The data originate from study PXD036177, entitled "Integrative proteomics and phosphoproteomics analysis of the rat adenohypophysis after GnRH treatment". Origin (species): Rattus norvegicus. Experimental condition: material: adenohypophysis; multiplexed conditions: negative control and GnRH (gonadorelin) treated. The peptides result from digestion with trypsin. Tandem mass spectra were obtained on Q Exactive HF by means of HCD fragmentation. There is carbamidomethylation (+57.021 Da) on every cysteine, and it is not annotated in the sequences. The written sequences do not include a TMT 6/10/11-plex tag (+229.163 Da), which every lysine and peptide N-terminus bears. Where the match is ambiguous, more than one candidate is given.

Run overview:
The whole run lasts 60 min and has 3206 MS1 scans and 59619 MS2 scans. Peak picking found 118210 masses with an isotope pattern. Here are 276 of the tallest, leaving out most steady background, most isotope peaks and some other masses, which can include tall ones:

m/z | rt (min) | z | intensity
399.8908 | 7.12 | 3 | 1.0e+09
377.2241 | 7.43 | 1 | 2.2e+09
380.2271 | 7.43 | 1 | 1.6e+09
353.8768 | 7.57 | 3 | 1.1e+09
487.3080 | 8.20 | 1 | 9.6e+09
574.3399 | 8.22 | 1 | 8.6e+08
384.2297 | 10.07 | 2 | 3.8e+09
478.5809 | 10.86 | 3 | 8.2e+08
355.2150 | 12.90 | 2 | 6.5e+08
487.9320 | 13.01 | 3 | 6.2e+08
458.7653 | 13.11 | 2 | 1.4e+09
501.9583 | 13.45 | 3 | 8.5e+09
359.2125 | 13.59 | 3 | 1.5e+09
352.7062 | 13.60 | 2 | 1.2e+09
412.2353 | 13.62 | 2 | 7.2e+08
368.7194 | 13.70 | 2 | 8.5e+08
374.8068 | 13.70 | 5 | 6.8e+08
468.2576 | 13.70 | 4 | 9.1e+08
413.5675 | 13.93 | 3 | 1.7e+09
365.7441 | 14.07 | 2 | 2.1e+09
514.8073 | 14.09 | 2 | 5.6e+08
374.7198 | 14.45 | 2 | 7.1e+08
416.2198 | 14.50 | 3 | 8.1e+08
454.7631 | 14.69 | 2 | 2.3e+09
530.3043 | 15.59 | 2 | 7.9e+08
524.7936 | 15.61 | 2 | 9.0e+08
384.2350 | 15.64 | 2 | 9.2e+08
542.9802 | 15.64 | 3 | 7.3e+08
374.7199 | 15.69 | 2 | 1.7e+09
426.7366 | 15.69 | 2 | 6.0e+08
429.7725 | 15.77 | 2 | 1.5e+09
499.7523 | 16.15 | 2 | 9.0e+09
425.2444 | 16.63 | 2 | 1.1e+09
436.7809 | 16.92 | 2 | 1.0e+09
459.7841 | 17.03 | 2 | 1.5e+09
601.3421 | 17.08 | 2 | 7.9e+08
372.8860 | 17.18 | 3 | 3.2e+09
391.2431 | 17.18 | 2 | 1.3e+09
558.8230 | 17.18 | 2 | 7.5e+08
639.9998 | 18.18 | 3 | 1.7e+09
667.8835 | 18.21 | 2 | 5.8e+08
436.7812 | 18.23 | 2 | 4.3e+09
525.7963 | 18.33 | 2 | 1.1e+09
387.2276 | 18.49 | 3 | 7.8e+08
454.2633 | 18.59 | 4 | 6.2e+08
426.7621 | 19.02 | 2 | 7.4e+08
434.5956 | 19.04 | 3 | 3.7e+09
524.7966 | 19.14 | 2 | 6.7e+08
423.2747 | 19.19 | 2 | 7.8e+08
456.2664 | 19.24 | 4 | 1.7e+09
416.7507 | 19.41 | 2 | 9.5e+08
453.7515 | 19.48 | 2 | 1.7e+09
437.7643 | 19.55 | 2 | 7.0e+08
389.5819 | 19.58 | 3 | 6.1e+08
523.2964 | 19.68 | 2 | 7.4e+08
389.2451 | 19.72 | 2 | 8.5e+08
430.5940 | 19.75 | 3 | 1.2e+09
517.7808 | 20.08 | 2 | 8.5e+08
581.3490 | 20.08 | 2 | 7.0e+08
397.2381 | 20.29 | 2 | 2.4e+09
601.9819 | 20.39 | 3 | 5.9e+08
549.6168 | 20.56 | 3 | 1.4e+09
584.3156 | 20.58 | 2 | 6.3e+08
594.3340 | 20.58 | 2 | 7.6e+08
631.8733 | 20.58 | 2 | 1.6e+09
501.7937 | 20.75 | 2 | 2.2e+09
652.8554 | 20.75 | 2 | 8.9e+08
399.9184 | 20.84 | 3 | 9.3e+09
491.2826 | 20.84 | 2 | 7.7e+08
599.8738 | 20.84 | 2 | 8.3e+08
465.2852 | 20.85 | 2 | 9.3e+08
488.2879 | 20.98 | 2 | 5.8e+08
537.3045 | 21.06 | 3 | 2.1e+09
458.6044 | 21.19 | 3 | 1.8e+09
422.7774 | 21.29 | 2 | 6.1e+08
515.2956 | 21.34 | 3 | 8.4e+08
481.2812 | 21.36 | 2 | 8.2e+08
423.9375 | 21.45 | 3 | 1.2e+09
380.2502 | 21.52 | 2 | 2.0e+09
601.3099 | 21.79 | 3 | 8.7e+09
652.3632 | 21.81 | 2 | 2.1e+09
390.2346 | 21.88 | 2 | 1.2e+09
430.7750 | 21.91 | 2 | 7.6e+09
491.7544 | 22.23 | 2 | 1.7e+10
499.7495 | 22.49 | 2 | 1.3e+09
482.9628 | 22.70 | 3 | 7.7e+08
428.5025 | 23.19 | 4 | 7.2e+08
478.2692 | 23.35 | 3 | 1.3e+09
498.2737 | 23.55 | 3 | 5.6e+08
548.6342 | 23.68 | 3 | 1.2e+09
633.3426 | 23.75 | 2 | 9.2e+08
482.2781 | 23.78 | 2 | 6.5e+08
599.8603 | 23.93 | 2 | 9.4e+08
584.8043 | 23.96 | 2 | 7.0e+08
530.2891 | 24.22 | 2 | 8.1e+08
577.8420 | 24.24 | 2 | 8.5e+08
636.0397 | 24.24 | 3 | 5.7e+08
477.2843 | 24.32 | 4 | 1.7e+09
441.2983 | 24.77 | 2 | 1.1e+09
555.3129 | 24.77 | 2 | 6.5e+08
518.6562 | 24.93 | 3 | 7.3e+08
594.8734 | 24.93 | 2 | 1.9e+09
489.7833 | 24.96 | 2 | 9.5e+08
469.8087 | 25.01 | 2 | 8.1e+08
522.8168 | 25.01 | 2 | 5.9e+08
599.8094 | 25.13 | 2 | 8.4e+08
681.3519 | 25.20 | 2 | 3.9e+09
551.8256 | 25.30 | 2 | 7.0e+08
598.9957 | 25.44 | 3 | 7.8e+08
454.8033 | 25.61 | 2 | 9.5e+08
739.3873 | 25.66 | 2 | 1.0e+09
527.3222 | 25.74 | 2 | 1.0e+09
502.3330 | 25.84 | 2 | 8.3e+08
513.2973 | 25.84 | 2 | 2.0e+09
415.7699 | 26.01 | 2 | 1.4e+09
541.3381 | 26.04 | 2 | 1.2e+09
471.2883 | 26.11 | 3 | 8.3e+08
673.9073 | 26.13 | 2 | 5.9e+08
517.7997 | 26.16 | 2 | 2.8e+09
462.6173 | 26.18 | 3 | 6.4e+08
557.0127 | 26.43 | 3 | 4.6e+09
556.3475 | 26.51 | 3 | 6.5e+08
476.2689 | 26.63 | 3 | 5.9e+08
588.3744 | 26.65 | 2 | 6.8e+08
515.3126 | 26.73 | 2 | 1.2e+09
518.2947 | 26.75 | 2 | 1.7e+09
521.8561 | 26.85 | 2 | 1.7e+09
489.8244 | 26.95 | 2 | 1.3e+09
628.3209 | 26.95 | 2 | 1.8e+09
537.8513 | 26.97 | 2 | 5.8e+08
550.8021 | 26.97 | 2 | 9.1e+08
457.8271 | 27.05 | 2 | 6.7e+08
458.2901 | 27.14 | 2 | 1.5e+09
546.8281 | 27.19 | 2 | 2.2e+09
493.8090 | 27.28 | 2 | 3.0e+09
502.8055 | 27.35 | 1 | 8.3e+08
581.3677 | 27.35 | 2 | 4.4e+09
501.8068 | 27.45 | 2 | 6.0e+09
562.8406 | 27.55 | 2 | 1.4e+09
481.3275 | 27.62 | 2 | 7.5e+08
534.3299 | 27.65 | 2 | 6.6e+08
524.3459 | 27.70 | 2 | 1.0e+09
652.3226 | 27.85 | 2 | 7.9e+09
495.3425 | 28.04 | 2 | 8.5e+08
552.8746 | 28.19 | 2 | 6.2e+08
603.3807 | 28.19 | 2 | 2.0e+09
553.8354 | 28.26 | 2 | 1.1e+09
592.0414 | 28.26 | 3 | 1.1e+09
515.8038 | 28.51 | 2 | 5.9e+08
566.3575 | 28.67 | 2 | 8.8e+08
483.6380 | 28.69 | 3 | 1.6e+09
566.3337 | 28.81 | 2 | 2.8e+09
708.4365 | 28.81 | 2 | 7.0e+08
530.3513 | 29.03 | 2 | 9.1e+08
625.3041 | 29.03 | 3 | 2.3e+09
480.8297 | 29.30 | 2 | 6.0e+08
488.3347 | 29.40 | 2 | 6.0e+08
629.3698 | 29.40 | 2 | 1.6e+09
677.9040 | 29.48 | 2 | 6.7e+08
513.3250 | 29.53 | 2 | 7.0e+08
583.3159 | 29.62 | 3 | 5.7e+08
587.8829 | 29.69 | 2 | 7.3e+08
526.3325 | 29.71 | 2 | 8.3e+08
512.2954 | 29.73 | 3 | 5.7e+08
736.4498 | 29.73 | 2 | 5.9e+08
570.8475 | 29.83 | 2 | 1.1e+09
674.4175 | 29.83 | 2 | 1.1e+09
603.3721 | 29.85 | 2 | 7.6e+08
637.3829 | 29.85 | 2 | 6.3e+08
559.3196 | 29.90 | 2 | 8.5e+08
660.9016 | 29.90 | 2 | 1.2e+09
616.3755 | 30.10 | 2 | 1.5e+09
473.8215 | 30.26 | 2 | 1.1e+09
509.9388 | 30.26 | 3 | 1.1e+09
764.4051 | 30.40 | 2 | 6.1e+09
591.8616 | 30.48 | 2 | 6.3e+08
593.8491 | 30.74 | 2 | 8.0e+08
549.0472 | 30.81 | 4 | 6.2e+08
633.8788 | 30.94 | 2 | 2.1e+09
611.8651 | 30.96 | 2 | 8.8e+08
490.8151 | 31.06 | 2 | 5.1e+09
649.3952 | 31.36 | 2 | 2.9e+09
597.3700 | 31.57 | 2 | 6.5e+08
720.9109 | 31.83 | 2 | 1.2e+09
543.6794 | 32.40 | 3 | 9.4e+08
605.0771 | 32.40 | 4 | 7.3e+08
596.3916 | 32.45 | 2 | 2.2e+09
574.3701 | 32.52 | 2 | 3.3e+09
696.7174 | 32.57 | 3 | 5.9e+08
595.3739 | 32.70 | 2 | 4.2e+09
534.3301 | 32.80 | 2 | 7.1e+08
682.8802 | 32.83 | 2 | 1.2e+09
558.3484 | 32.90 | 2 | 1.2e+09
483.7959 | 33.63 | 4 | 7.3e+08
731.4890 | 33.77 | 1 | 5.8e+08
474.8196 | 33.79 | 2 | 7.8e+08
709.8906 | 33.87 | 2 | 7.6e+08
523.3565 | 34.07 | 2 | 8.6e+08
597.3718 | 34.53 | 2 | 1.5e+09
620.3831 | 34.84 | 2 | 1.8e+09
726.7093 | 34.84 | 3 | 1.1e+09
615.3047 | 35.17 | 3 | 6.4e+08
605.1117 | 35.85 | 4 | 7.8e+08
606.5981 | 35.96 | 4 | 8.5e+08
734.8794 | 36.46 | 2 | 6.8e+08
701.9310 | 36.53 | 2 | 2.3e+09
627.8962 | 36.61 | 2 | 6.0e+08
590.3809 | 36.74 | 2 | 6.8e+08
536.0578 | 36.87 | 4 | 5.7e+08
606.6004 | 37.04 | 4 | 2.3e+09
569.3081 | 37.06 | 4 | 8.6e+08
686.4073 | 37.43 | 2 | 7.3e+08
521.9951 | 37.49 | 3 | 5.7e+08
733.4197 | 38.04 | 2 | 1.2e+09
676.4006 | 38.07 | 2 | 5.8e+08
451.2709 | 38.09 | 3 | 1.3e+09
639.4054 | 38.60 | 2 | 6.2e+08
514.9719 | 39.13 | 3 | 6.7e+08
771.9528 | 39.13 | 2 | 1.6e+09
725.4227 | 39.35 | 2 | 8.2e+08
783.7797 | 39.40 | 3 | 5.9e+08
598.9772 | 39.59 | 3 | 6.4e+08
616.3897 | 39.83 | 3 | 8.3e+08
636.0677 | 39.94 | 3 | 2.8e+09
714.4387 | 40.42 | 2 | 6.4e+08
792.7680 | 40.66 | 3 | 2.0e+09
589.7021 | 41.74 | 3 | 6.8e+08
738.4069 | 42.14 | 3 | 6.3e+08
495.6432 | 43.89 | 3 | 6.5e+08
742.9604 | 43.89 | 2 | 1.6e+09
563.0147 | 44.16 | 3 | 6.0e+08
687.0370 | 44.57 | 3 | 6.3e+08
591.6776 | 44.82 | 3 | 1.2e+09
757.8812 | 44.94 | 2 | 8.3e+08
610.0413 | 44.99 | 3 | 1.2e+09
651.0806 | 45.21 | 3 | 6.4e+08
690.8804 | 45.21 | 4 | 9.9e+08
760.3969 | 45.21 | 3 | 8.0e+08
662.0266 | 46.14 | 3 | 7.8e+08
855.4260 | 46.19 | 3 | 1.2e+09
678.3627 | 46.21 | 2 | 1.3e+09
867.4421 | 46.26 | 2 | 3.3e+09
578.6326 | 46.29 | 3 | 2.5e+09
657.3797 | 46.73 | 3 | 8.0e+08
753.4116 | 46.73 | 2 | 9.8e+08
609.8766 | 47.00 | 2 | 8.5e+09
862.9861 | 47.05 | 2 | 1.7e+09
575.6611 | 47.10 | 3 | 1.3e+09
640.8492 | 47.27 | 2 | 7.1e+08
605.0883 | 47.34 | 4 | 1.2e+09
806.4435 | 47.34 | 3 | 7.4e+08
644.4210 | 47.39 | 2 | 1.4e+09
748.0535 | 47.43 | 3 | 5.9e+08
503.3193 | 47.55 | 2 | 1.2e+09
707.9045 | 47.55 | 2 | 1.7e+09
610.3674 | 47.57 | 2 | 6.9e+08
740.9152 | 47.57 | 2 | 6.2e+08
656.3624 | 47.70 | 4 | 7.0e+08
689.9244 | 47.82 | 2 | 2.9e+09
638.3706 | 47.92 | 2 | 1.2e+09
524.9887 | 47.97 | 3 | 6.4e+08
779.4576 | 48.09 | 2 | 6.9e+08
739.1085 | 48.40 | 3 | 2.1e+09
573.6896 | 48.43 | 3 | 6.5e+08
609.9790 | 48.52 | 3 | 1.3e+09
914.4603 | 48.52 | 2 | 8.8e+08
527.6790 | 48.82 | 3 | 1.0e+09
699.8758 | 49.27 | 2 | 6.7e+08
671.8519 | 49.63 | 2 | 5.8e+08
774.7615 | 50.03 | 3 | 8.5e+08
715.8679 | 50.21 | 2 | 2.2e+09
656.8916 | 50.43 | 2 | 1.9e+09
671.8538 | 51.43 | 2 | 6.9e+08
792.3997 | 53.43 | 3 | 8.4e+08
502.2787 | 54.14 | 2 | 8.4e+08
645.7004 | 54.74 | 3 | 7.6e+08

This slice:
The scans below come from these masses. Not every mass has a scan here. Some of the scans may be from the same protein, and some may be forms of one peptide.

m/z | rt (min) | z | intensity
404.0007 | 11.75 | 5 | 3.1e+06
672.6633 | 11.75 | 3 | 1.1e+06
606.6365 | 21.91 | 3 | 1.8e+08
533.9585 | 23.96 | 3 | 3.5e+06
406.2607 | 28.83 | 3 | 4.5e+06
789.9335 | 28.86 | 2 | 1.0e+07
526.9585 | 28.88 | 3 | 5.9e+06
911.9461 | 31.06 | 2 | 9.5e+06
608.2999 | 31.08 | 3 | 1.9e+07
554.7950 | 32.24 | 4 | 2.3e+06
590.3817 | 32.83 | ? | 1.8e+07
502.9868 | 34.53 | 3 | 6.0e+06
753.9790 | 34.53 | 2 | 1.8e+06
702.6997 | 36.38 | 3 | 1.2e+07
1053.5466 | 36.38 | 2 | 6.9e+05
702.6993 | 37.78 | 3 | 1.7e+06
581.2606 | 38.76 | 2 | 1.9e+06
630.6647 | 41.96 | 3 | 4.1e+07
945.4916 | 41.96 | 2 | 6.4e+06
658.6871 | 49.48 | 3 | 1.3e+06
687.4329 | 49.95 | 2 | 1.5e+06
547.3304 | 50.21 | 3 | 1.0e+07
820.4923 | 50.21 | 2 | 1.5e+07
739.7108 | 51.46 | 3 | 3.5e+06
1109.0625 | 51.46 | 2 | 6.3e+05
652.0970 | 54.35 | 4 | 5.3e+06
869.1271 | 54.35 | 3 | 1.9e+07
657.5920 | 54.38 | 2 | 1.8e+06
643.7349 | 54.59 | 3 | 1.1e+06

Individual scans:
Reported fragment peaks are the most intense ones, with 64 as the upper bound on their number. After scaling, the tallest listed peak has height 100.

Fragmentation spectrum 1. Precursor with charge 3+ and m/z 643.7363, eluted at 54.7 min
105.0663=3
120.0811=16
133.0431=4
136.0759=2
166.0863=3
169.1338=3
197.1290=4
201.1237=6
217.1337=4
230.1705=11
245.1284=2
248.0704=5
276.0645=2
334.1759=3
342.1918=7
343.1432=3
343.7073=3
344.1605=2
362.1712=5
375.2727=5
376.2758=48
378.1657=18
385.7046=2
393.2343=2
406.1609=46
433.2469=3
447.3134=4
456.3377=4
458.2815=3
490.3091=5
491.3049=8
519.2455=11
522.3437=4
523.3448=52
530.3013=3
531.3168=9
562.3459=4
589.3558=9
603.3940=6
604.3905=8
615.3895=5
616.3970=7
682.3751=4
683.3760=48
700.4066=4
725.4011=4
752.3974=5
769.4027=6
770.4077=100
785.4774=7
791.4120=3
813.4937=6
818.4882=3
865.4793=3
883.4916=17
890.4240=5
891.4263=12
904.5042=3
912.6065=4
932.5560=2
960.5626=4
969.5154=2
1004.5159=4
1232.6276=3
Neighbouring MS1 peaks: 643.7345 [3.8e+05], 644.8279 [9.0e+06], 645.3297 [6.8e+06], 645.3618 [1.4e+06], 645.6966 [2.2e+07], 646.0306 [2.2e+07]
Fragment matches:
376.2758 y1 +K
490.3091 y2 +N
603.3940 y3 +L
912.6065 y6 +PVL
791.4120 b5
904.5042 b6 +L
230.1705 whole tag
Candidate: DSM(+15.99)LVLLPVLLNK, 0.60
Protein: Syntaxin binding protein 3 (Stxbp3, Q99PV2), if the peptide is right

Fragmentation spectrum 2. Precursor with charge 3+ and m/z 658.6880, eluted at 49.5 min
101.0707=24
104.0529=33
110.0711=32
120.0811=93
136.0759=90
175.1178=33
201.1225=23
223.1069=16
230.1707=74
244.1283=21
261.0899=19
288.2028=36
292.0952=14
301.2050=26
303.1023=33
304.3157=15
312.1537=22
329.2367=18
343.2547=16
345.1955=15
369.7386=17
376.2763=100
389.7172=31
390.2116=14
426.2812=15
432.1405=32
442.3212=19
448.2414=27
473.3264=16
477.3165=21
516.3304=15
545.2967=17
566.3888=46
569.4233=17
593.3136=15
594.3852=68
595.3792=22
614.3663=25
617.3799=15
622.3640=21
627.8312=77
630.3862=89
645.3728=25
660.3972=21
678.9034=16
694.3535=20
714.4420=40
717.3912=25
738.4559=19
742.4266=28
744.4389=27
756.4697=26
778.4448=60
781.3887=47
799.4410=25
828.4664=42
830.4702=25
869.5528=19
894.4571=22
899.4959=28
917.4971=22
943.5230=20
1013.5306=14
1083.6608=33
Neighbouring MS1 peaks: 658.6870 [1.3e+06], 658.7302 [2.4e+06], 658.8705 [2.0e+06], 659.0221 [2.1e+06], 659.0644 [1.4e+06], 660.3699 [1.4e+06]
Fragment matches:
175.1178 y1 +R
288.2028 y2 +L
593.3136 y5 +MSS
694.3535 y6 +T
781.3887 y7 +S
894.4571 y8 +L
343.2547 b1 +I
717.3912 b5
830.4702 b6 +L
917.4971 b7 +S
899.4959 b7-18
104.0529 imm M
136.0759 imm Y
230.1707 whole tag
Candidate: ITDTGLSYLSTMSSLR, 0.99
Protein: F-box/LRR-repeat protein 16 (Fbxl16, Q5MJ12)

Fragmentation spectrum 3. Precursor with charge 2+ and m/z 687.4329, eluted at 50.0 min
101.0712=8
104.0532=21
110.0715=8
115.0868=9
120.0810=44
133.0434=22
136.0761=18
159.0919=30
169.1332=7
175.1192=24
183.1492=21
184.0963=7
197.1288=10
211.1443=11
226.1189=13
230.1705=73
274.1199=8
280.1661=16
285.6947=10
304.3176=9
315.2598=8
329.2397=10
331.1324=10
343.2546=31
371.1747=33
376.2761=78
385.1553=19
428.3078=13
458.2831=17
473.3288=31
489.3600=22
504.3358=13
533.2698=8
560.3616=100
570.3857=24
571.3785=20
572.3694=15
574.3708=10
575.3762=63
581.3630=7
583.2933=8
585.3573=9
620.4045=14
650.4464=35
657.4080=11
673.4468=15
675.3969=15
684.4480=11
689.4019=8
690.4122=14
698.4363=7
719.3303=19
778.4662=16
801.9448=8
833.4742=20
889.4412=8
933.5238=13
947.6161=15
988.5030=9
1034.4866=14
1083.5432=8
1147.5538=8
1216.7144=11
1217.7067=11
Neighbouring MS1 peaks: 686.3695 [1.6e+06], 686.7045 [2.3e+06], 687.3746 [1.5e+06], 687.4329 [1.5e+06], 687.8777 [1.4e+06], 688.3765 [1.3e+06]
Fragment matches:
376.2761 y1 +K
504.3358 y2 +Q
690.4122 y3 +W
343.2546 b1 +L
458.2831 b2 +D
684.4480 b4 +LL
315.2598 a1
101.0712 imm Q
159.0919 imm W
230.1705 whole tag
Candidate: LDLLWQK, 0.95
Protein: DALR anticodon-binding domain-containing protein 3 (Dalrd3, Q641Y9)
Another precursor seems to contribute: LPPLPVTPGM(+15.99)EGAGVVVAVGEGVSDR (4+, m/z 687.88): y1 175.1192, y5 533.2698, b4 650.4464, y7 719.3303, y9 889.4412, b7 947.6161, y10 988.5030

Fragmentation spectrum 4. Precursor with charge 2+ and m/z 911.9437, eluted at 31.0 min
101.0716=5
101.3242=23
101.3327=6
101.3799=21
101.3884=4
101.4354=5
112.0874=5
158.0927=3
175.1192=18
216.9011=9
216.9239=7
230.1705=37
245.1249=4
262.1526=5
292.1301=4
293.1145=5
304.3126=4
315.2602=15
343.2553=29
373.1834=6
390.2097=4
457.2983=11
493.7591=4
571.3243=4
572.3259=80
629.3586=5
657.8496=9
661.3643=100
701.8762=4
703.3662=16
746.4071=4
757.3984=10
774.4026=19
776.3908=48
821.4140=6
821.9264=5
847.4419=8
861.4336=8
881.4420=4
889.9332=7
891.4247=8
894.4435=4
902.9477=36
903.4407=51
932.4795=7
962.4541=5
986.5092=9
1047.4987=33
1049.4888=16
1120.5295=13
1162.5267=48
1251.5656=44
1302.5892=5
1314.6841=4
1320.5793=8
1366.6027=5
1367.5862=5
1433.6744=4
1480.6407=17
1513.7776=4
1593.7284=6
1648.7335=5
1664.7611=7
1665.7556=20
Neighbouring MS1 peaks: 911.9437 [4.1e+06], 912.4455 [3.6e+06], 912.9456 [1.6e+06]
Fragment matches:
175.1192 y1 +R
262.1526 y2 +S
390.2097 y3 +Q
661.3643 y6 +GTL
776.3908 y7 +D
891.4247 y8 +D
962.4541 y9 +A
1049.4888 y10 +S
1120.5295 y11 +A
1251.5656 y12 +M
1366.6027 y13 +D
1480.6407 y14 +N
343.2553 b1 +L
457.2983 b2 +N
572.3259 b3 +D
703.3662 b4 +M
774.4026 b5 +A
861.4336 b6 +S
932.4795 b7 +A
1047.4987 b8 +D
1162.5267 b9 +D
1433.6744 b12 +GTL
158.0927 y1-17
245.1249 y2-17
373.1834 y3-17
1302.5892 b11-18
315.2602 a1
746.4071 a5
902.9477 prec-18^2
903.4407 prec-17^2
101.0716 imm Q
112.0874 imm R-17
230.1705 whole tag
Candidate: LNDMASADDGTLQSR, 0.99
Protein: Ran-binding protein 3 (rCG_44996, A6KQV6)

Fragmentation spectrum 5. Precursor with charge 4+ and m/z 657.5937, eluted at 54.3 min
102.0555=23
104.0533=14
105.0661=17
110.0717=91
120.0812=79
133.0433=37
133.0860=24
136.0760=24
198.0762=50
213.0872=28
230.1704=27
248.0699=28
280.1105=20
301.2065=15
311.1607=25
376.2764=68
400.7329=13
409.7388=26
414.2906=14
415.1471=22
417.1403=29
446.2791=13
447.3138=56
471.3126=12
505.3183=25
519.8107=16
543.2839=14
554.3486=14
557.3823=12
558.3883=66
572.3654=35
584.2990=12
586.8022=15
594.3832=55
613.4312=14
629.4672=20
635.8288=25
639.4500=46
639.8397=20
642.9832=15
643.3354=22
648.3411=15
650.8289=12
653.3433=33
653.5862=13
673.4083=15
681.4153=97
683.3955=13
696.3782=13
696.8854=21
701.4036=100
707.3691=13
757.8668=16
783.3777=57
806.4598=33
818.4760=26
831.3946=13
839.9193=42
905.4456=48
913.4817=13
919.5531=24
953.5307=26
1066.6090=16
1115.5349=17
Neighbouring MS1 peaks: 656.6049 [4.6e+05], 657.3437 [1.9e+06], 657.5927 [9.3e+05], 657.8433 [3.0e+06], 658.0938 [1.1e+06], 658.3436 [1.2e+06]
Fragment matches:
376.2764 y1 +K
447.3138 y2 +A
594.3832 y3 +F
681.4153 y4 +S
818.4760 y5 +H
409.7388 y5^2
639.8397 y9^2
696.3782 y10^2 +L
543.2839 y12^3 +D(+21.98)V
642.9832 y15^3 +PDS
301.2065 b1 +A
414.2906 b2 +I
471.3126 b3 +G
572.3654 b4 +T
701.4036 b5 +E
913.4817 b7 +PD
400.7329 y5-18^2
554.3486 b4-18
683.3955 b5-18
673.4083 a5
653.3433 prec-17^4
213.0872 internal PD
102.0555 imm E
104.0533 imm M
110.0717 imm H
120.0812 imm F
230.1704 whole tag
696.8854 y10^2 isotope
Candidate: AIGTEPDSDVLSEIMHSFAK with a sodium ion in place of a proton (+21.982 Da) (unlocalised), 0.90
Protein: Importin 5 (Ipo5, A0ABK0LAL4)

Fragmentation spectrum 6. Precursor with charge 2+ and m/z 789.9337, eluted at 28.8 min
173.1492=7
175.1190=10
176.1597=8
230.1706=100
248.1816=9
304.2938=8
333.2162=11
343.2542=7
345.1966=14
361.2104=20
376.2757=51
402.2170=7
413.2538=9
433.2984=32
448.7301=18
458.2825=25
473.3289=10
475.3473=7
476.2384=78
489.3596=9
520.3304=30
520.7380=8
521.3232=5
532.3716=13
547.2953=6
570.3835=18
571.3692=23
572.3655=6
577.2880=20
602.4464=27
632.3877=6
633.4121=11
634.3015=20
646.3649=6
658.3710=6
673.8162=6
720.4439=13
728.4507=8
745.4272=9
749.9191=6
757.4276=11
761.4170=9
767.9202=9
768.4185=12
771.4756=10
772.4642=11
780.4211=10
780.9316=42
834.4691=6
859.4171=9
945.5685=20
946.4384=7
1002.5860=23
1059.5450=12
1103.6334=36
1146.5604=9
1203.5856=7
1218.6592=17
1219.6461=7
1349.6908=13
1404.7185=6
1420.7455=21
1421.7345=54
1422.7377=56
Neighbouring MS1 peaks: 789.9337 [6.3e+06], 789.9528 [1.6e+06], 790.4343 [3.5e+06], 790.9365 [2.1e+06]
Fragment matches:
376.2757 y1 +K
433.2984 y2 +G
520.3304 y3 +S
633.4121 y4 +L
720.4439 y5 +S
945.5685 y7 +PQ
1002.5860 y8 +G
1103.6334 y9 +T
1218.6592 y10 +D
361.2104 b1 +M
476.2384 b2 +D
577.2880 b3 +T
634.3015 b4 +G
859.4171 b6 +PQ
946.4384 b7 +S
1059.5450 b8 +L
1146.5604 b9 +S
1203.5856 b10 +G
333.2162 a1
780.9316 prec-18^2
230.1706 whole tag
Candidate: MDTGPQSLSGK, 0.99
Protein: General transcription factor IIF subunit 1 (Gtf2f1, Q6AY96)
Another precursor seems to contribute: TSEVVIGQCK (2+, m/z 789.95): b3 547.2953, b4 646.3649, b5 745.4272, y5 834.4691

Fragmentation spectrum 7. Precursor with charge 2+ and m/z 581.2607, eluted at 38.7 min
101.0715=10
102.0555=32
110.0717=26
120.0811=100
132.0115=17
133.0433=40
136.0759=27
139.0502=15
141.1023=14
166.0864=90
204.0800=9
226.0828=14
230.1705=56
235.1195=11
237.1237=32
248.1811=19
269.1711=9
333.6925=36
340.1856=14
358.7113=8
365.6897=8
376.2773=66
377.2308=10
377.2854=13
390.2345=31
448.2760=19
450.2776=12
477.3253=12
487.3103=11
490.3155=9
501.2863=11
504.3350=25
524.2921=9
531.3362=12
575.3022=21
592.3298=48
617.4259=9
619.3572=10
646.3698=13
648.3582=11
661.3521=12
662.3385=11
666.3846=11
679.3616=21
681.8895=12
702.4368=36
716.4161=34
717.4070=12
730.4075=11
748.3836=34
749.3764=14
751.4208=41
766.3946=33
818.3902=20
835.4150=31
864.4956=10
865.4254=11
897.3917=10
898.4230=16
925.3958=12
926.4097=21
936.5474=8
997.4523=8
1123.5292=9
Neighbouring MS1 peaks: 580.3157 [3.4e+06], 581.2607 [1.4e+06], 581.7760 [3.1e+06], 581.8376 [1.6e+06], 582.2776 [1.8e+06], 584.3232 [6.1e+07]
Fragment matches: none
Candidate: unknown

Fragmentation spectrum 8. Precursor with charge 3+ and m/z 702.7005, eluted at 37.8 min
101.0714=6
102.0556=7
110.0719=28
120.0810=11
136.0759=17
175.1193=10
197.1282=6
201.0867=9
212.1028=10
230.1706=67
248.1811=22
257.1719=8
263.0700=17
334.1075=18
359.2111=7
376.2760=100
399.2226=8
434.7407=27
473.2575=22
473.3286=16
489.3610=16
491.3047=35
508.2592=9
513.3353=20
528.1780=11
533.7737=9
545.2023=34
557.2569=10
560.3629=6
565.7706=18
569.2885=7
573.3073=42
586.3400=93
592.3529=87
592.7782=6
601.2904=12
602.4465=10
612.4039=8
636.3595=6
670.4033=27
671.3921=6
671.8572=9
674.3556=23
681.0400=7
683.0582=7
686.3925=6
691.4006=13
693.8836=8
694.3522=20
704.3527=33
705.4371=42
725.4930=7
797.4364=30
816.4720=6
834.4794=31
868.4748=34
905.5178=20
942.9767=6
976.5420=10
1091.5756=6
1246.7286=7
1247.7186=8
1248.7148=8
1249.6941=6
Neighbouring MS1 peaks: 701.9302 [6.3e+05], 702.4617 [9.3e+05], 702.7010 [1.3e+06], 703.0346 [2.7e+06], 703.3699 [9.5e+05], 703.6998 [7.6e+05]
Fragment matches:
376.2760 y1 +K
491.3047 y2 +D
592.3529 y3 +T
705.4371 y4 +I
834.4794 y5 +E
905.5178 y6 +A
1091.5756 y8 +N(+0.98)A
473.2575 b2 +QD
586.3400 b3 +L
797.4364 b5 +PN
868.4748 b6 +A
816.4720 y5-18
201.0867 internal AE
212.1028 internal PN
263.0700 internal M(+15.99)N(+0.98)
334.1075 internal AM(+15.99)N(+0.98)
545.2023 internal PNAM(+15.99)N(+0.98)
101.0714 imm Q
102.0556 imm E
230.1706 whole tag
Candidate: QDLPNAM(+15.99)N(+0.98)AAEITDK, 0.99
Protein: ADP-ribosylation factor 1 (Arf1, P84079) (or a close relative)

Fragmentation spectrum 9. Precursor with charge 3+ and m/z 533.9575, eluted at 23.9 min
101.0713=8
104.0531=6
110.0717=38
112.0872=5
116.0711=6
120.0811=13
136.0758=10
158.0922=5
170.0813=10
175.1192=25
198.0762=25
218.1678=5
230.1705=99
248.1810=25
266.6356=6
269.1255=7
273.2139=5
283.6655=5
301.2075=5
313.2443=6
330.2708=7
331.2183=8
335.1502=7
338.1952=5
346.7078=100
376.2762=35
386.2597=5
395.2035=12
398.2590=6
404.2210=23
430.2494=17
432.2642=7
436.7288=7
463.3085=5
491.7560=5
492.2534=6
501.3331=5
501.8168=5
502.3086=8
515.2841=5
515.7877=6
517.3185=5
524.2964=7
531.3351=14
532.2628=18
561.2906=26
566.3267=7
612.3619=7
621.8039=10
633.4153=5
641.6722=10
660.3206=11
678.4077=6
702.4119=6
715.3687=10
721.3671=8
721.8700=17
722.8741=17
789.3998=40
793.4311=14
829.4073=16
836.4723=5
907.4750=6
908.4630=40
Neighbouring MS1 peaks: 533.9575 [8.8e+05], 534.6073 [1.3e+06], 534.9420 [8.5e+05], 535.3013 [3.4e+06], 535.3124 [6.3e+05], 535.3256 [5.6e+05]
Fragment matches:
376.2762 y1 +K
346.7078 y3^2 +CR
404.2210 y4^2 +D
331.2183 b1 +T
432.2642 b2 +T
531.3351 b3 +V
678.4077 b4 +F
793.4311 b5 +D
908.4630 b6 +D
338.1952 y3-17^2
112.0872 imm R-17
120.0811 imm F
230.1705 whole tag
Candidate: TTVFDDCRK, 0.99
Protein: Syntaxin binding protein 3 (Stxbp3, Q99PV2)
Another precursor seems to contribute: AEMPGNLQHYGR (3+, m/z 534.61): y1 175.1192, y3 395.2035, b2 430.2494, y4 532.2628, b3 561.2906, y5 660.3206, b5 715.3687, b6 829.4073

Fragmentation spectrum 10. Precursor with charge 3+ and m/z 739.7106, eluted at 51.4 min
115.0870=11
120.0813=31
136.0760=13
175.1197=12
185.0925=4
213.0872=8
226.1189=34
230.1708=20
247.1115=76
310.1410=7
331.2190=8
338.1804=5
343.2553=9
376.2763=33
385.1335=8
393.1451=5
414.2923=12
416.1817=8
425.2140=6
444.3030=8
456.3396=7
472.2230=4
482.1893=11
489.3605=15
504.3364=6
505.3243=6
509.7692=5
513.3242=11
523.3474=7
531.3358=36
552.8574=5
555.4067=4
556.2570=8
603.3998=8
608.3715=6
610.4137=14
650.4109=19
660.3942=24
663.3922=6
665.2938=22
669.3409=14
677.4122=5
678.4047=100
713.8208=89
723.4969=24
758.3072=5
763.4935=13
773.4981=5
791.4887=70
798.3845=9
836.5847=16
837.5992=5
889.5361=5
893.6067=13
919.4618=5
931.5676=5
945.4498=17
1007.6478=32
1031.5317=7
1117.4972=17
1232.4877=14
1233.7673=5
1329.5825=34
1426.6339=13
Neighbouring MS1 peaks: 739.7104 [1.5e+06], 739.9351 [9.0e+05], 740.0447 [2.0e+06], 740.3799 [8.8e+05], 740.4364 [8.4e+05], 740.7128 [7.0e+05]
Fragment matches:
175.1197 y1 +R
338.1804 y2 +Y
425.2140 y3 +S
556.2570 y4 +M
669.3409 y5 +L
798.3845 y6 +E
945.4498 y7 +F
1117.4972 y9 +GD
1329.5825 y11 +PD
665.2938 y11^2
1426.6339 y12 +P
713.8208 y12^2
331.2190 b1 +T
444.3030 b2 +I
531.3358 b3 +S
678.4047 b4 +F
791.4887 b5 +I
513.3242 b3-18
660.3942 b4-18
650.4109 a4
763.4935 a5
185.0925 internal PD-28
213.0872 internal PD
310.1410 internal PPD
385.1335 internal PDGD
482.1893 internal PPDGD
120.0813 imm F
136.0760 imm Y
230.1708 whole tag
Candidate: TISFIPPDGDFELMSYR, 0.99
Protein: AP-1 complex subunit mu-2 (Ap1m2, D3ZRP6)

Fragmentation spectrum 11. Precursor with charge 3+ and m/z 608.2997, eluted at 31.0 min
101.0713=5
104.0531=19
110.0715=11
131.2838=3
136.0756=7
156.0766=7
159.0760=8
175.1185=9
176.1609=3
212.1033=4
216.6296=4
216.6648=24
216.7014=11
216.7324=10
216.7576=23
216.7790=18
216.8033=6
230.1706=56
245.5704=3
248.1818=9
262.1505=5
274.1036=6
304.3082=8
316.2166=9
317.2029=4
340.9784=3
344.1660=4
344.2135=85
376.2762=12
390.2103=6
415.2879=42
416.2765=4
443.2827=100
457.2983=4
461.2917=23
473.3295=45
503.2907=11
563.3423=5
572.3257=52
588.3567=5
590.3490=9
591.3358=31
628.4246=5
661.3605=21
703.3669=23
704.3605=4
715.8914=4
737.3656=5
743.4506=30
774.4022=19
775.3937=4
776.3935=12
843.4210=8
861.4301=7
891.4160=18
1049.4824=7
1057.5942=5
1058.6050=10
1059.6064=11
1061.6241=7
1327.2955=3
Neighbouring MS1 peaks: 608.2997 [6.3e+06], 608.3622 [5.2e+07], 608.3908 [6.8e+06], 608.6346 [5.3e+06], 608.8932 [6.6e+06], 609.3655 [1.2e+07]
Same neutral mass as scan 4, in a different charge state and at about the same time. Shared peaks include that scan's b6, y1, y2, y3, y6, y7, y8 and y10.
Fragment matches:
175.1185 y1 +R
262.1505 y2 +S
390.2103 y3 +Q
503.2907 y4 +L
661.3605 y6 +GT
776.3935 y7 +D
891.4160 y8 +D
1049.4824 y10 +SA
457.2983 b2 +LN
572.3257 b3 +D
703.3669 b4 +M
774.4022 b5 +A
861.4301 b6 +S
843.4210 b6-18
274.1036 internal SAD
101.0713 imm Q
104.0531 imm M
230.1706 whole tag
Candidate: LNDMASADDGTLQSR, 0.98
Protein: Ran-binding protein 3 (rCG_44996, A6KQV6)

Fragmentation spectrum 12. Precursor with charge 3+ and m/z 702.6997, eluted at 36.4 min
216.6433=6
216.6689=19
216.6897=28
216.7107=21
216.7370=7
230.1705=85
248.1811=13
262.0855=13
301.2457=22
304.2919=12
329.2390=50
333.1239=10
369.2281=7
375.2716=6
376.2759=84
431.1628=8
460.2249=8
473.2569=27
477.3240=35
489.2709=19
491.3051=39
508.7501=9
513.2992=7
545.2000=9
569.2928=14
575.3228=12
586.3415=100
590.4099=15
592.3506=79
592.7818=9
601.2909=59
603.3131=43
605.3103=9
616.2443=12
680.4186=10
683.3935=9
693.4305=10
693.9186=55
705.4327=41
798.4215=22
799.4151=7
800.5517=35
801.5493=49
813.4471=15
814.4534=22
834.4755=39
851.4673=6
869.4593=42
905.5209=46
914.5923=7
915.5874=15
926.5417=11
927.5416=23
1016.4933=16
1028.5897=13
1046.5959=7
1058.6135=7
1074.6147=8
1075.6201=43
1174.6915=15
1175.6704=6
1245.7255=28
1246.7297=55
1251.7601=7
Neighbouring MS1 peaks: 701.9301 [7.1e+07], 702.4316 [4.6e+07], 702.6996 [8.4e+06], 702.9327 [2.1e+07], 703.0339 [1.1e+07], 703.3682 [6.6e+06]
Same precursor as scan 8. A modification may sit on another residue here, which would move the fragments between the two sites. The peaks in common include scan 8's b2, b3, y1, y2, y3, y4, y5 and y6.
Fragment matches:
376.2759 y1 +K
491.3051 y2 +D
592.3506 y3 +T
705.4327 y4 +I
834.4755 y5 +E
905.5209 y6 +A
473.2569 b2 +QD
586.3415 b3 +L
683.3935 b4 +P
798.4215 b5 +N(+0.98)
869.4593 b6 +A
1016.4933 b7 +M(+15.99)
575.3228 y3-17
333.1239 internal AM(+15.99)N
431.1628 internal PN(+0.98)AM(+15.99)
545.2000 internal PN(+0.98)AM(+15.99)N
616.2443 internal PN(+0.98)AM(+15.99)NA
230.1705 whole tag
Candidate: QDLPN(+0.98)AM(+15.99)NAAEITDK, 0.98
Protein: ADP-ribosylation factor 1 (Arf1, P84079) (or a close relative)

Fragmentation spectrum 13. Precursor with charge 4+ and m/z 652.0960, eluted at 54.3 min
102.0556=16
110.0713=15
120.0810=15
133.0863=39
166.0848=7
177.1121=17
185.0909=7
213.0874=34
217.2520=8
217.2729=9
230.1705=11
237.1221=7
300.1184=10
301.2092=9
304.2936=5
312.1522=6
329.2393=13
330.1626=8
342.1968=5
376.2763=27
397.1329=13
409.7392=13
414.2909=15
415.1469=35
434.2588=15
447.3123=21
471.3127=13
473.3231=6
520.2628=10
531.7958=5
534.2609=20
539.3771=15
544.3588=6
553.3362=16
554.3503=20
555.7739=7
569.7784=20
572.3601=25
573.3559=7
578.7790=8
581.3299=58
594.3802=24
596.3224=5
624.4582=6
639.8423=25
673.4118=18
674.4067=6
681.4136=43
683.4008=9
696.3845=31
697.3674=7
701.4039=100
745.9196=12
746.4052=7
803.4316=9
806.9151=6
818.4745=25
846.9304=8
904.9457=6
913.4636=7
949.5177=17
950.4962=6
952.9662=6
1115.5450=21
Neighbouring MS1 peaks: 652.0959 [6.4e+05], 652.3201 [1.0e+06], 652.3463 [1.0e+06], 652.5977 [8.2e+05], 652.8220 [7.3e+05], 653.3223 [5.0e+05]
Against scan 5, the neutral mass is about 21.99 Da lighter. Recurring here: scan 5's y1, y2, y3, y4, y5, y5^2, y9^2 and y10^2.
Fragment matches:
376.2763 y1 +K
447.3123 y2 +A
594.3802 y3 +F
681.4136 y4 +S
818.4745 y5 +H
409.7392 y5^2
949.5177 y6 +M
531.7958 y7^2 +I
596.3224 y8^2 +E
639.8423 y9^2 +S
696.3845 y10^2 +L
745.9196 y11^2 +V
803.4316 y12^2 +D
301.2092 b1 +A
414.2909 b2 +I
471.3127 b3 +G
572.3601 b4 +T
701.4039 b5 +E
1115.5450 b9
554.3503 b4-18
683.4008 b5-18
673.4118 a5
185.0909 internal PD-28
213.0874 internal PD
300.1184 internal PDS
415.1469 internal PDSD
102.0556 imm E
110.0713 imm H
120.0810 imm F
230.1705 whole tag
Candidate: AIGTEPDSDVLSEIMHSFAK, 0.99
Protein: Importin 5 (Ipo5, A0ABK0LAL4)

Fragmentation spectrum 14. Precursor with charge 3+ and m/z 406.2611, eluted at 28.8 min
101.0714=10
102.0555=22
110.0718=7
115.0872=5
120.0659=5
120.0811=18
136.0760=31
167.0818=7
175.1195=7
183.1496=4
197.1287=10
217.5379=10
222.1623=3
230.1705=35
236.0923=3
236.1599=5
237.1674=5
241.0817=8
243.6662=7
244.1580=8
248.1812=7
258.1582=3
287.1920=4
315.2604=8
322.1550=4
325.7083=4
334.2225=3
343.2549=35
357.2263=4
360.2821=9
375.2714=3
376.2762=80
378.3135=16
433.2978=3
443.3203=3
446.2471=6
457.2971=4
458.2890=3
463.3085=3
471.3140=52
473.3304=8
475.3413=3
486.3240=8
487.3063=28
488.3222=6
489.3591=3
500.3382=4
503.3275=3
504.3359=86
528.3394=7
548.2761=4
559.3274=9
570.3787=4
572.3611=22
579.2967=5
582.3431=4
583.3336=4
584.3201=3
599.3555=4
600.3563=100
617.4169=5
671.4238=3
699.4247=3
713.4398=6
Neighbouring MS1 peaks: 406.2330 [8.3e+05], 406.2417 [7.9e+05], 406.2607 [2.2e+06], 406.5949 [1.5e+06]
Fragment matches:
376.2762 y1 +K
433.2978 y2 +G
504.3359 y3 +A
617.4169 y4 +L
471.3140 b3 +AAV
600.3563 b4 +E
713.4398 b5 +L
486.3240 y3-18
487.3063 y3-17
244.1580 y3-17^2
582.3431 b4-18
443.3203 a3
572.3611 a4
102.0555 imm E
230.1705 whole tag
Candidate: AAVELAGK, 0.70; DLAALQK, 0.25
Another sequence also explains some of the peaks.
Protein: Glycerate kinase (Glyctk, Q0VGK3), if the peptide is right

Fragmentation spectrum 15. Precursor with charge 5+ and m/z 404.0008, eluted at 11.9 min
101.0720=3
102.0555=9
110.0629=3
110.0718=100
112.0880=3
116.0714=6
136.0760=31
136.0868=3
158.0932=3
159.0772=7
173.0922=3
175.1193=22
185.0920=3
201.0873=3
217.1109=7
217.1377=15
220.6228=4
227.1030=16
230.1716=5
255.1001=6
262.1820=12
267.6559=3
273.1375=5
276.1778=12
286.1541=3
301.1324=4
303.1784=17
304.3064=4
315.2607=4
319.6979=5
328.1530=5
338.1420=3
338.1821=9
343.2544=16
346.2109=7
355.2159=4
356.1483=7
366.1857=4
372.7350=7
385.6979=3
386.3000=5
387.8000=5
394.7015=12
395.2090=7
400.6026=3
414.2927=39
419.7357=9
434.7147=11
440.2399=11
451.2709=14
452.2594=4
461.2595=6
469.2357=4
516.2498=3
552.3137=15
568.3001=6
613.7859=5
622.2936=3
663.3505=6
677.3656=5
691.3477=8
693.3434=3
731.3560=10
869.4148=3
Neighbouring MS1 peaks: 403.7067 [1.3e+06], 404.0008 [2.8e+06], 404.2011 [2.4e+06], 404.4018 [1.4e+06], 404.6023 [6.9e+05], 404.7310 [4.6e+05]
Fragment matches:
175.1193 y1 +R
303.1784 y2 +Q
440.2399 y3 +H
220.6228 y3^2
568.3001 y4 +Q
731.3560 y5 +Y
366.1857 y5^2
434.7147 y6^2 +H
516.2498 y7^2 +Y
343.2544 b1 +L
414.2927 b2 +A
276.1778 b3^2 +H
319.6979 b4^2 +S
355.2159 b5^2 +A
419.7357 b6^2 +E
158.0932 y1-17
286.1541 y2-17
346.2109 b5-18^2
315.2607 a1
386.3000 a2
400.6026 prec-17^5
159.0772 internal SA
173.0922 internal AE-28
201.0873 internal AE
273.1375 internal YH-28
301.1324 internal YH
101.0720 imm Q
102.0555 imm E
110.0718 imm H
112.0880 imm R-17
136.0760 imm Y
230.1716 whole tag
Candidate: LAHSAEM(+15.99)YHYQHQR, 0.99
Protein: Neural proliferation differentiation and control protein 1 (Npdc1, F7EWX9)

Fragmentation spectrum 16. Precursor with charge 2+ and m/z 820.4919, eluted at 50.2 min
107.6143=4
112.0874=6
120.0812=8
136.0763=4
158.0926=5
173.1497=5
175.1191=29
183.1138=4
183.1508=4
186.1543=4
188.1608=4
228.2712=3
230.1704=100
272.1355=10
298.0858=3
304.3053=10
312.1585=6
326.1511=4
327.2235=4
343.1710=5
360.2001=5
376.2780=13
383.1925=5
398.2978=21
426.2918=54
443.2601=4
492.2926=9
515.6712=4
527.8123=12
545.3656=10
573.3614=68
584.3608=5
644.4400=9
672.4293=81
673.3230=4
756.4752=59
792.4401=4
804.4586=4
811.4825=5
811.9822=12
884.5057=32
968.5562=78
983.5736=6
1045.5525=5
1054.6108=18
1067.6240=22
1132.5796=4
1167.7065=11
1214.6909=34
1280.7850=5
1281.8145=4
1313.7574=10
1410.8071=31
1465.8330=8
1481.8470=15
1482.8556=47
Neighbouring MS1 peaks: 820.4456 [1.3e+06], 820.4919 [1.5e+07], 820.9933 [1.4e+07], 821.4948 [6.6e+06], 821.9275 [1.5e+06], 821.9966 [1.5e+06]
Fragment matches:
175.1191 y1 +R
360.2001 y3 +AN
756.4752 y7
968.5562 y9 +PD
1067.6240 y10 +V
1214.6909 y11 +F
1313.7574 y12 +V
327.2235 b1 +P
426.2918 b2 +V
573.3614 b3 +F
672.4293 b4 +V
884.5057 b6 +PD
983.5736 b7 +V
1054.6108 b8 +A
1167.7065 b9 +L
1280.7850 b10 +I
158.0926 y1-17
272.1355 y2-17
343.1710 y3-17
398.2978 a2
545.3656 a3
811.4825 prec-18^2
811.9822 prec-17^2
312.1585 internal VPD
383.1925 internal PDVA
112.0874 imm R-17
120.0812 imm F
230.1704 whole tag
Candidate: PVFVPDVALIANR, 0.99
Protein: Protein O-linked-mannose beta-1,4-N-acetylglucosaminyltransferase 2 (Pomgnt2, Q5NDF0)

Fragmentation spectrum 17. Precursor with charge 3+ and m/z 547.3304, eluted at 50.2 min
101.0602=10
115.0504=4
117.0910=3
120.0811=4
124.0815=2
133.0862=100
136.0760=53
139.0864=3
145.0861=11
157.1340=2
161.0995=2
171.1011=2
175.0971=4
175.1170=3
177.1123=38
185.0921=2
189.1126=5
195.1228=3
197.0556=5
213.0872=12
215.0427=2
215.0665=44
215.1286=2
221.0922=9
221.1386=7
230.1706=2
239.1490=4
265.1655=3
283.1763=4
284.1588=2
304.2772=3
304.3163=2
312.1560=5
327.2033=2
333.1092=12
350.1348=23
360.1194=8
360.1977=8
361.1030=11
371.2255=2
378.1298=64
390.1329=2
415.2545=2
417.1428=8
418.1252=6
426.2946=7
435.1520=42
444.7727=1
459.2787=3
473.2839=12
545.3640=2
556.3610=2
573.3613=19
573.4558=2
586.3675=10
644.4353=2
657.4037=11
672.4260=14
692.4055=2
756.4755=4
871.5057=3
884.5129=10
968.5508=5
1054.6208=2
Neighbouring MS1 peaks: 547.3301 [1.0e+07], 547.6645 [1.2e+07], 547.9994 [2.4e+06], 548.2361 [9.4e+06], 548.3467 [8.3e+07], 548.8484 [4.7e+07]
Same neutral mass as scan 16, at another charge and at about the same time. Recurring here: scan 16's b3, b4, b6, b8, y1, y3, y7 and y9.
Fragment matches:
175.1170 y1 +R
145.0861 y2^2 +N
360.1977 y3 +A
473.2839 y4 +I
586.3675 y5 +L
657.4037 y6 +A
756.4755 y7 +V
871.5057 y8 +D
968.5508 y9 +P
426.2946 b2 +PV
573.3613 b3 +F
672.4260 b4 +V
884.5129 b6 +PD
1054.6208 b8 +VA
545.3640 a3
644.4353 a4
120.0811 imm F
230.1706 whole tag
Candidate: PVFVPDVALIANR, 0.99
Protein: Protein O-linked-mannose beta-1,4-N-acetylglucosaminyltransferase 2 (Pomgnt2, Q5NDF0)

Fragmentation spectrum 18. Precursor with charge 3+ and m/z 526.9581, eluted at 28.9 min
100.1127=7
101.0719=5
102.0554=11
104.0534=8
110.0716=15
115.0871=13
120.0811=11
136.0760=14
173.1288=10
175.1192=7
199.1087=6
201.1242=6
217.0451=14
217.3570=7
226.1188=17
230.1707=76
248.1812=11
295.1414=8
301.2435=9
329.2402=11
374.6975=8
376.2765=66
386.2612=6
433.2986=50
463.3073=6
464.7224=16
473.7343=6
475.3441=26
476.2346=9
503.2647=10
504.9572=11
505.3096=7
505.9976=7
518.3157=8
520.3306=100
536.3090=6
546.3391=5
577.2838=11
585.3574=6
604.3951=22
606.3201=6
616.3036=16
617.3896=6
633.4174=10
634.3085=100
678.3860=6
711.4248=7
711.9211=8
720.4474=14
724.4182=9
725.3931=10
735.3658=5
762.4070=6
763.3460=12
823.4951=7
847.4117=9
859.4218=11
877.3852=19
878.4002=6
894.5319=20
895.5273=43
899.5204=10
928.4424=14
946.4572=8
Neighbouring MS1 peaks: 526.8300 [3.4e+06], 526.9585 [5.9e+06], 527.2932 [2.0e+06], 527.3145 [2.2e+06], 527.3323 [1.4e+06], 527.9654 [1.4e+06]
Same neutral mass as scan 6, in a different charge state and at about the same time. Shared peaks include scan 6's b4, b6, b7, y1, y2, y3, y4 and y5.
Fragment matches:
376.2765 y1 +K
433.2986 y2 +G
520.3306 y3 +S
633.4174 y4 +L
720.4474 y5 +S
476.2346 b2 +MD
577.2838 b3 +T
634.3085 b4 +G
859.4218 b6 +PQ
946.4572 b7 +S
616.3036 b4-18
928.4424 b7-18
173.1288 internal SL-28
201.1242 internal SL
226.1188 internal PQ
101.0719 imm Q
104.0534 imm M
230.1707 whole tag
Candidate: MDTGPQSLSGK, 0.99
Protein: General transcription factor IIF subunit 1 (Gtf2f1, Q6AY96)

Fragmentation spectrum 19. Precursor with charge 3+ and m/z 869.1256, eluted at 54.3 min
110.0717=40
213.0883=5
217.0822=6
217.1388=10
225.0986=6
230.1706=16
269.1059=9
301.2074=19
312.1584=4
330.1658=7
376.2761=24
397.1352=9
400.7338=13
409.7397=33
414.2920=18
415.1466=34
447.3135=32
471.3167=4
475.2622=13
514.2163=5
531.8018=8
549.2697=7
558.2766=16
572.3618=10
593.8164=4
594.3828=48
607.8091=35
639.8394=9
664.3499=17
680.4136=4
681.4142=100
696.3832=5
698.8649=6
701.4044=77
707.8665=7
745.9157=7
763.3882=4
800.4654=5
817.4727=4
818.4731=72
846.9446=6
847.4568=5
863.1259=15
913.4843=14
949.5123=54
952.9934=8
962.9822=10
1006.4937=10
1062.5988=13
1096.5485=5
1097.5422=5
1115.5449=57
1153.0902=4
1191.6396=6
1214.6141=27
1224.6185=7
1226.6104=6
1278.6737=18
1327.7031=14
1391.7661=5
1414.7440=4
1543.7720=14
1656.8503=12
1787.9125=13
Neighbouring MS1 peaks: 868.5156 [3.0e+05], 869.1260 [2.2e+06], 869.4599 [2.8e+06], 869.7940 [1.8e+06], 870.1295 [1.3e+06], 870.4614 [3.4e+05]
The same neutral mass as scan 13, in a different charge state and at about the same time. Recurring here: that scan's y4, y5, y5^2, y6, y7^2, y9^2, y10^2 and y11^2.
Fragment matches:
376.2761 y1 +K
447.3135 y2 +A
594.3828 y3 +F
681.4142 y4 +S
818.4731 y5 +H
409.7397 y5^2
949.5123 y6 +M
475.2622 y6^2
1062.5988 y7 +I
531.8018 y7^2
1191.6396 y8 +E
1278.6737 y9 +S
639.8394 y9^2
1391.7661 y10 +L
696.3832 y10^2
745.9157 y11^2 +V
846.9446 y13^2 +SD
952.9934 y15^2 +PD
1096.5485 y18^2 +GTE
1153.0902 y19^2 +I
301.2074 b1 +A
414.2920 b2 +I
471.3167 b3 +G
572.3618 b4 +T
701.4044 b5 +E
913.4843 b7 +PD
1115.5449 b9 +SD
1214.6141 b10 +V
1327.7031 b11 +L
1414.7440 b12 +S
1543.7720 b13 +E
1656.8503 b14 +I
1787.9125 b15 +M
962.9822 b16^2 +H
1006.4937 b17^2 +S
800.4654 y5-18
400.7338 y5-18^2
1097.5422 b9-18
863.1259 prec-18^3
213.0883 internal PD
217.0822 internal SE
225.0986 internal HS
269.1059 internal MH
312.1584 internal LSE-18
330.1658 internal LSE
415.1466 internal PDSD
514.2163 internal PDSDV
110.0717 imm H
230.1706 whole tag
Candidate: AIGTEPDSDVLSEIMHSFAK, 0.99
Protein: Importin 5 (Ipo5, A0ABK0LAL4)

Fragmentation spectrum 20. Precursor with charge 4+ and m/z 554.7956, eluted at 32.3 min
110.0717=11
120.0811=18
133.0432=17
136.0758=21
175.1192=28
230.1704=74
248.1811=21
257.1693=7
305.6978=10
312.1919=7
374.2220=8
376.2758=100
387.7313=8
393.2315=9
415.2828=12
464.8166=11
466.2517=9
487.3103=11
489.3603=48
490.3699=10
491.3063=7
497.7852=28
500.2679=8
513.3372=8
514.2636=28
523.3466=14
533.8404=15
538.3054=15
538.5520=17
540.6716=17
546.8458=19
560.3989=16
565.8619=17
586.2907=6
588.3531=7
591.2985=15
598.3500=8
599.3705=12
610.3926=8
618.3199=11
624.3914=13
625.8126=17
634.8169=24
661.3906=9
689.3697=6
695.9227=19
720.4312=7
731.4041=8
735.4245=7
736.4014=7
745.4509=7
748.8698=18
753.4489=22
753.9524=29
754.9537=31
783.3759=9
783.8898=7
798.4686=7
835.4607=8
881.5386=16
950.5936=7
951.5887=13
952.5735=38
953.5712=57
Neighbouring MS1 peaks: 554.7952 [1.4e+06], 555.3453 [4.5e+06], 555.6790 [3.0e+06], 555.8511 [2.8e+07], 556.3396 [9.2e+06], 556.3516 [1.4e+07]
Fragment matches:
376.2758 y1 +K
489.3603 y2 +L
560.3989 y3 +A
720.4312 y4 +C
835.4607 y5 +D
598.3500 b3 +RPD
514.2636 b7^2
591.2985 b9^2 +PG
634.8169 b10^2 +S
748.8698 b12^2 +LD
466.2517 y6-17^2
625.8126 b10-18^2
133.0432 imm C(cam)
230.1704 whole tag
Candidate: RPDAPTCPGSLDCALK, 0.99
Protein: Neural proliferation differentiation and control protein 1 (Npdc1, F7EWX9)

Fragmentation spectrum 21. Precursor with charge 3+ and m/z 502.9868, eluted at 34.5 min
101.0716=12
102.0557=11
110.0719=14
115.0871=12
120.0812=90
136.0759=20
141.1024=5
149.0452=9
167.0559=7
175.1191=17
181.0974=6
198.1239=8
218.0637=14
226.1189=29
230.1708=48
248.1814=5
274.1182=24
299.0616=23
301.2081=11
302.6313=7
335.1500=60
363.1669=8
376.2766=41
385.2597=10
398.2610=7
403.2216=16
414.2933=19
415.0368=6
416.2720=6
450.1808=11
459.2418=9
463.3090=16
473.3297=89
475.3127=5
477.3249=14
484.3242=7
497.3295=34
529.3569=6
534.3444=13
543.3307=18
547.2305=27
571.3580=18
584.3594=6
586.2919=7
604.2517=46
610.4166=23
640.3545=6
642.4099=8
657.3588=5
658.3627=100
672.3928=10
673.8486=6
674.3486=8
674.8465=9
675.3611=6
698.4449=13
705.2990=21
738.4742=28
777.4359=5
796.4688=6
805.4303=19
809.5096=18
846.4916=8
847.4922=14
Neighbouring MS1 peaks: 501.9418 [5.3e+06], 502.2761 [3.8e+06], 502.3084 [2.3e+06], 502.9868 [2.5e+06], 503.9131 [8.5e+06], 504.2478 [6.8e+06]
Fragment matches:
376.2766 y1 +K
473.3297 y2 +P
698.4449 y4 +PQ
398.2610 b2 +PA
497.3295 b3 +V
610.4166 b4 +L
738.4742 b5 +Q
809.5096 b6 +A
584.3594 y3-17
101.0716 imm Q
230.1708 whole tag
Candidate: PAVLQAPQPK, 0.99
Protein: Ran-binding protein 3 (rCG_44996, A6KQV6)

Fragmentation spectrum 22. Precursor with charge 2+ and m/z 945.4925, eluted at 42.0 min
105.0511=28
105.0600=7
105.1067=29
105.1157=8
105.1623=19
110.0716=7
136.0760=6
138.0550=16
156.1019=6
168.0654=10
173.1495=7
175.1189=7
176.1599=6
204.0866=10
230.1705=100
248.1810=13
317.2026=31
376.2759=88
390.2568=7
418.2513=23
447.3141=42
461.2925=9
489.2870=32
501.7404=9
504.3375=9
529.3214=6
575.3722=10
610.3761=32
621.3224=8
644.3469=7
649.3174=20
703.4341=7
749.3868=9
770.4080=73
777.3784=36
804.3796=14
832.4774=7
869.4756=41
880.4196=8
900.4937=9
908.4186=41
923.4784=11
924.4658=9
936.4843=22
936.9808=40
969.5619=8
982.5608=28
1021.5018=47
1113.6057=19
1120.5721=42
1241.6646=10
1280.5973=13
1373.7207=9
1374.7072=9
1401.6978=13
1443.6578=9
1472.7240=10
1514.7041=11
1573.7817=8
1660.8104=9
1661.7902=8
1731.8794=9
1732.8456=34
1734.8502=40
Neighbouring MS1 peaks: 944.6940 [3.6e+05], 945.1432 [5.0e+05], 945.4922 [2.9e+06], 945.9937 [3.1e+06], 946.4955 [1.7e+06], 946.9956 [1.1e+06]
Fragment matches:
376.2759 y1 +K
447.3141 y2 +A
610.3761 y3 +Y
770.4080 y4 +C
869.4756 y5 +V
982.5608 y6 +L
1113.6057 y7 +M
1241.6646 y8 +Q
1401.6978 y9 +C
1472.7240 y10 +A
1573.7817 y11 +T
317.2026 b1 +S
418.2513 b2 +T
489.2870 b3 +A
649.3174 b4 +C
777.3784 b5 +Q
908.4186 b6 +M
1021.5018 b7 +L
1120.5721 b8 +V
1280.5973 b9 +C
1443.6578 b10 +Y
1514.7041 b11 +A
390.2568 a2
461.2925 a3
621.3224 a4
749.3868 a5
880.4196 a6
936.4843 prec-18^2
936.9808 prec-17^2
136.0760 imm Y
230.1705 whole tag
Candidate: STACQMLVCYAK, 0.99
Protein: Importin 5 (Ipo5, A0ABK0LAL4)

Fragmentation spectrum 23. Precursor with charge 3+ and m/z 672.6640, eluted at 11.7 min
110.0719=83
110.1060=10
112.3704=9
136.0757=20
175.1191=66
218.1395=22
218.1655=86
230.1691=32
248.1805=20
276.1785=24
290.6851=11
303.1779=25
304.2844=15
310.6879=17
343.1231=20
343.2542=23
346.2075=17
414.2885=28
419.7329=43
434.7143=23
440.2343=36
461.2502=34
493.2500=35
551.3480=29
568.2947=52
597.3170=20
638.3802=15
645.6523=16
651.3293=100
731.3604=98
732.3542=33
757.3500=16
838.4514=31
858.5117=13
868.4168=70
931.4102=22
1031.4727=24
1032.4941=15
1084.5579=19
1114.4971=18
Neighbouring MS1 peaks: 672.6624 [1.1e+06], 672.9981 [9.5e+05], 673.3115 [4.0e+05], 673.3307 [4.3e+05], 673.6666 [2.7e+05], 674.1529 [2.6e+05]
Same neutral mass as scan 15, in a different charge state and at about the same time. The peaks in common include scan 15's b3^2, b6^2, y1, y2, y3, y4, y5 and y6^2.
Fragment matches:
175.1191 y1 +R
303.1779 y2 +Q
440.2343 y3 +H
568.2947 y4 +Q
731.3604 y5 +Y
868.4168 y6 +H
434.7143 y6^2
1031.4727 y7 +Y
343.2542 b1 +L
414.2885 b2 +A
551.3480 b3 +H
276.1785 b3^2
638.3802 b4 +S
838.4514 b6 +AE
419.7329 b6^2
493.2500 b7^2 +M(+15.99)
310.6879 b4-18^2
346.2075 b5-18^2
1084.5579 b8-64
651.3293 prec-64^3
110.0719 imm H
136.0757 imm Y
230.1691 whole tag
Candidate: LAHSAEM(+15.99)YHYQHQR, 0.99
Protein: Neural proliferation differentiation and control protein 1 (Npdc1, F7EWX9)

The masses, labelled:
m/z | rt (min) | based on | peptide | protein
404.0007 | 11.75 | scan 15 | LAHSAEM(+15.99)YHYQHQR | Npdc1
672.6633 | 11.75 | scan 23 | LAHSAEM(+15.99)YHYQHQR | Npdc1
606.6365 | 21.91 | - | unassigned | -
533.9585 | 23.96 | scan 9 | TTVFDDCRK | Stxbp3
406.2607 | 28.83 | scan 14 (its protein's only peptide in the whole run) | AAVELAGK (uncertain) | Glyctk, if the peptide is right (rests on one peptide)
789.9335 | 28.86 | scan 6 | MDTGPQSLSGK | Gtf2f1
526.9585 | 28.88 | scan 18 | MDTGPQSLSGK | Gtf2f1
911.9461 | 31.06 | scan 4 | LNDMASADDGTLQSR | Ran-binding protein 3 (A6KQV6)
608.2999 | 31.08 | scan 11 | LNDMASADDGTLQSR | Ran-binding protein 3 (A6KQV6)
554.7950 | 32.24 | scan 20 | RPDAPTCPGSLDCALK | Npdc1
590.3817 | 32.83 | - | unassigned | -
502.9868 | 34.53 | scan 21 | PAVLQAPQPK | Ran-binding protein 3 (A6KQV6)
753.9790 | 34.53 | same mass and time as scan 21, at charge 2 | PAVLQAPQPK | Ran-binding protein 3 (A6KQV6)
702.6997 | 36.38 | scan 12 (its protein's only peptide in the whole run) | QDLPN(+0.98)AM(+15.99)NAAEITDK | Arf1 (or a close relative) (rests on one peptide)
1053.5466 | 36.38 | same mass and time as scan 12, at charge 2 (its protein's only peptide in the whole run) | QDLPN(+0.98)AM(+15.99)NAAEITDK | Arf1 (or a close relative) (rests on one peptide)
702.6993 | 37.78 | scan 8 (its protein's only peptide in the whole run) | QDLPNAM(+15.99)N(+0.98)AAEITDK | Arf1 (or a close relative) (rests on one peptide)
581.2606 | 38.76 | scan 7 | unassigned | -
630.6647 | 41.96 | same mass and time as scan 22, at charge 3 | STACQMLVCYAK | Ipo5
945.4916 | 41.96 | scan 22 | STACQMLVCYAK | Ipo5
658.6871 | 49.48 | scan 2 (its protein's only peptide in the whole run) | ITDTGLSYLSTMSSLR | Fbxl16 (rests on one peptide)
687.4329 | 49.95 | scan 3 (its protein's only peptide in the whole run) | LDLLWQK | Dalrd3 (rests on one peptide)
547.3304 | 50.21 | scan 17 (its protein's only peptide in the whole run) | PVFVPDVALIANR | Pomgnt2 (rests on one peptide)
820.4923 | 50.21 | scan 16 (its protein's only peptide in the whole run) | PVFVPDVALIANR | Pomgnt2 (rests on one peptide)
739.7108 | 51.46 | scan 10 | TISFIPPDGDFELMSYR | Ap1m2
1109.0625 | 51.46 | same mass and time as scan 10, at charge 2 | TISFIPPDGDFELMSYR | Ap1m2
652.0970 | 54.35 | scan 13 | AIGTEPDSDVLSEIMHSFAK | Ipo5
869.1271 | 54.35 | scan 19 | AIGTEPDSDVLSEIMHSFAK | Ipo5
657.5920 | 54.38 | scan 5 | AIGTEPDSDVLSEIMHSFAK with a sodium ion in place of a proton (+21.982 Da); the site is not settled | Ipo5
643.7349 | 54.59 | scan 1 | DSM(+15.99)LVLLPVLLNK (uncertain) | Stxbp3, if the peptide is right

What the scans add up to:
- Scans 4, 11 and 21: 2 peptides of Ran-binding protein 3 (rCG_44996, A6KQV6). These scans cover residues 101-110 and 352-366 of its 520 residues.
- Scans 5, 13, 19 and 22: 2 peptides of Importin 5 (Ipo5, A0ABK0LAL4). These scans cover residues 824-835 and 901-920 of its 1242 residues.
- Scans 15, 20 and 23: 2 peptides of Neural proliferation differentiation and control protein 1 (Npdc1, F7EWX9). These scans cover residues 36-51 and 248-261 of its 373 residues.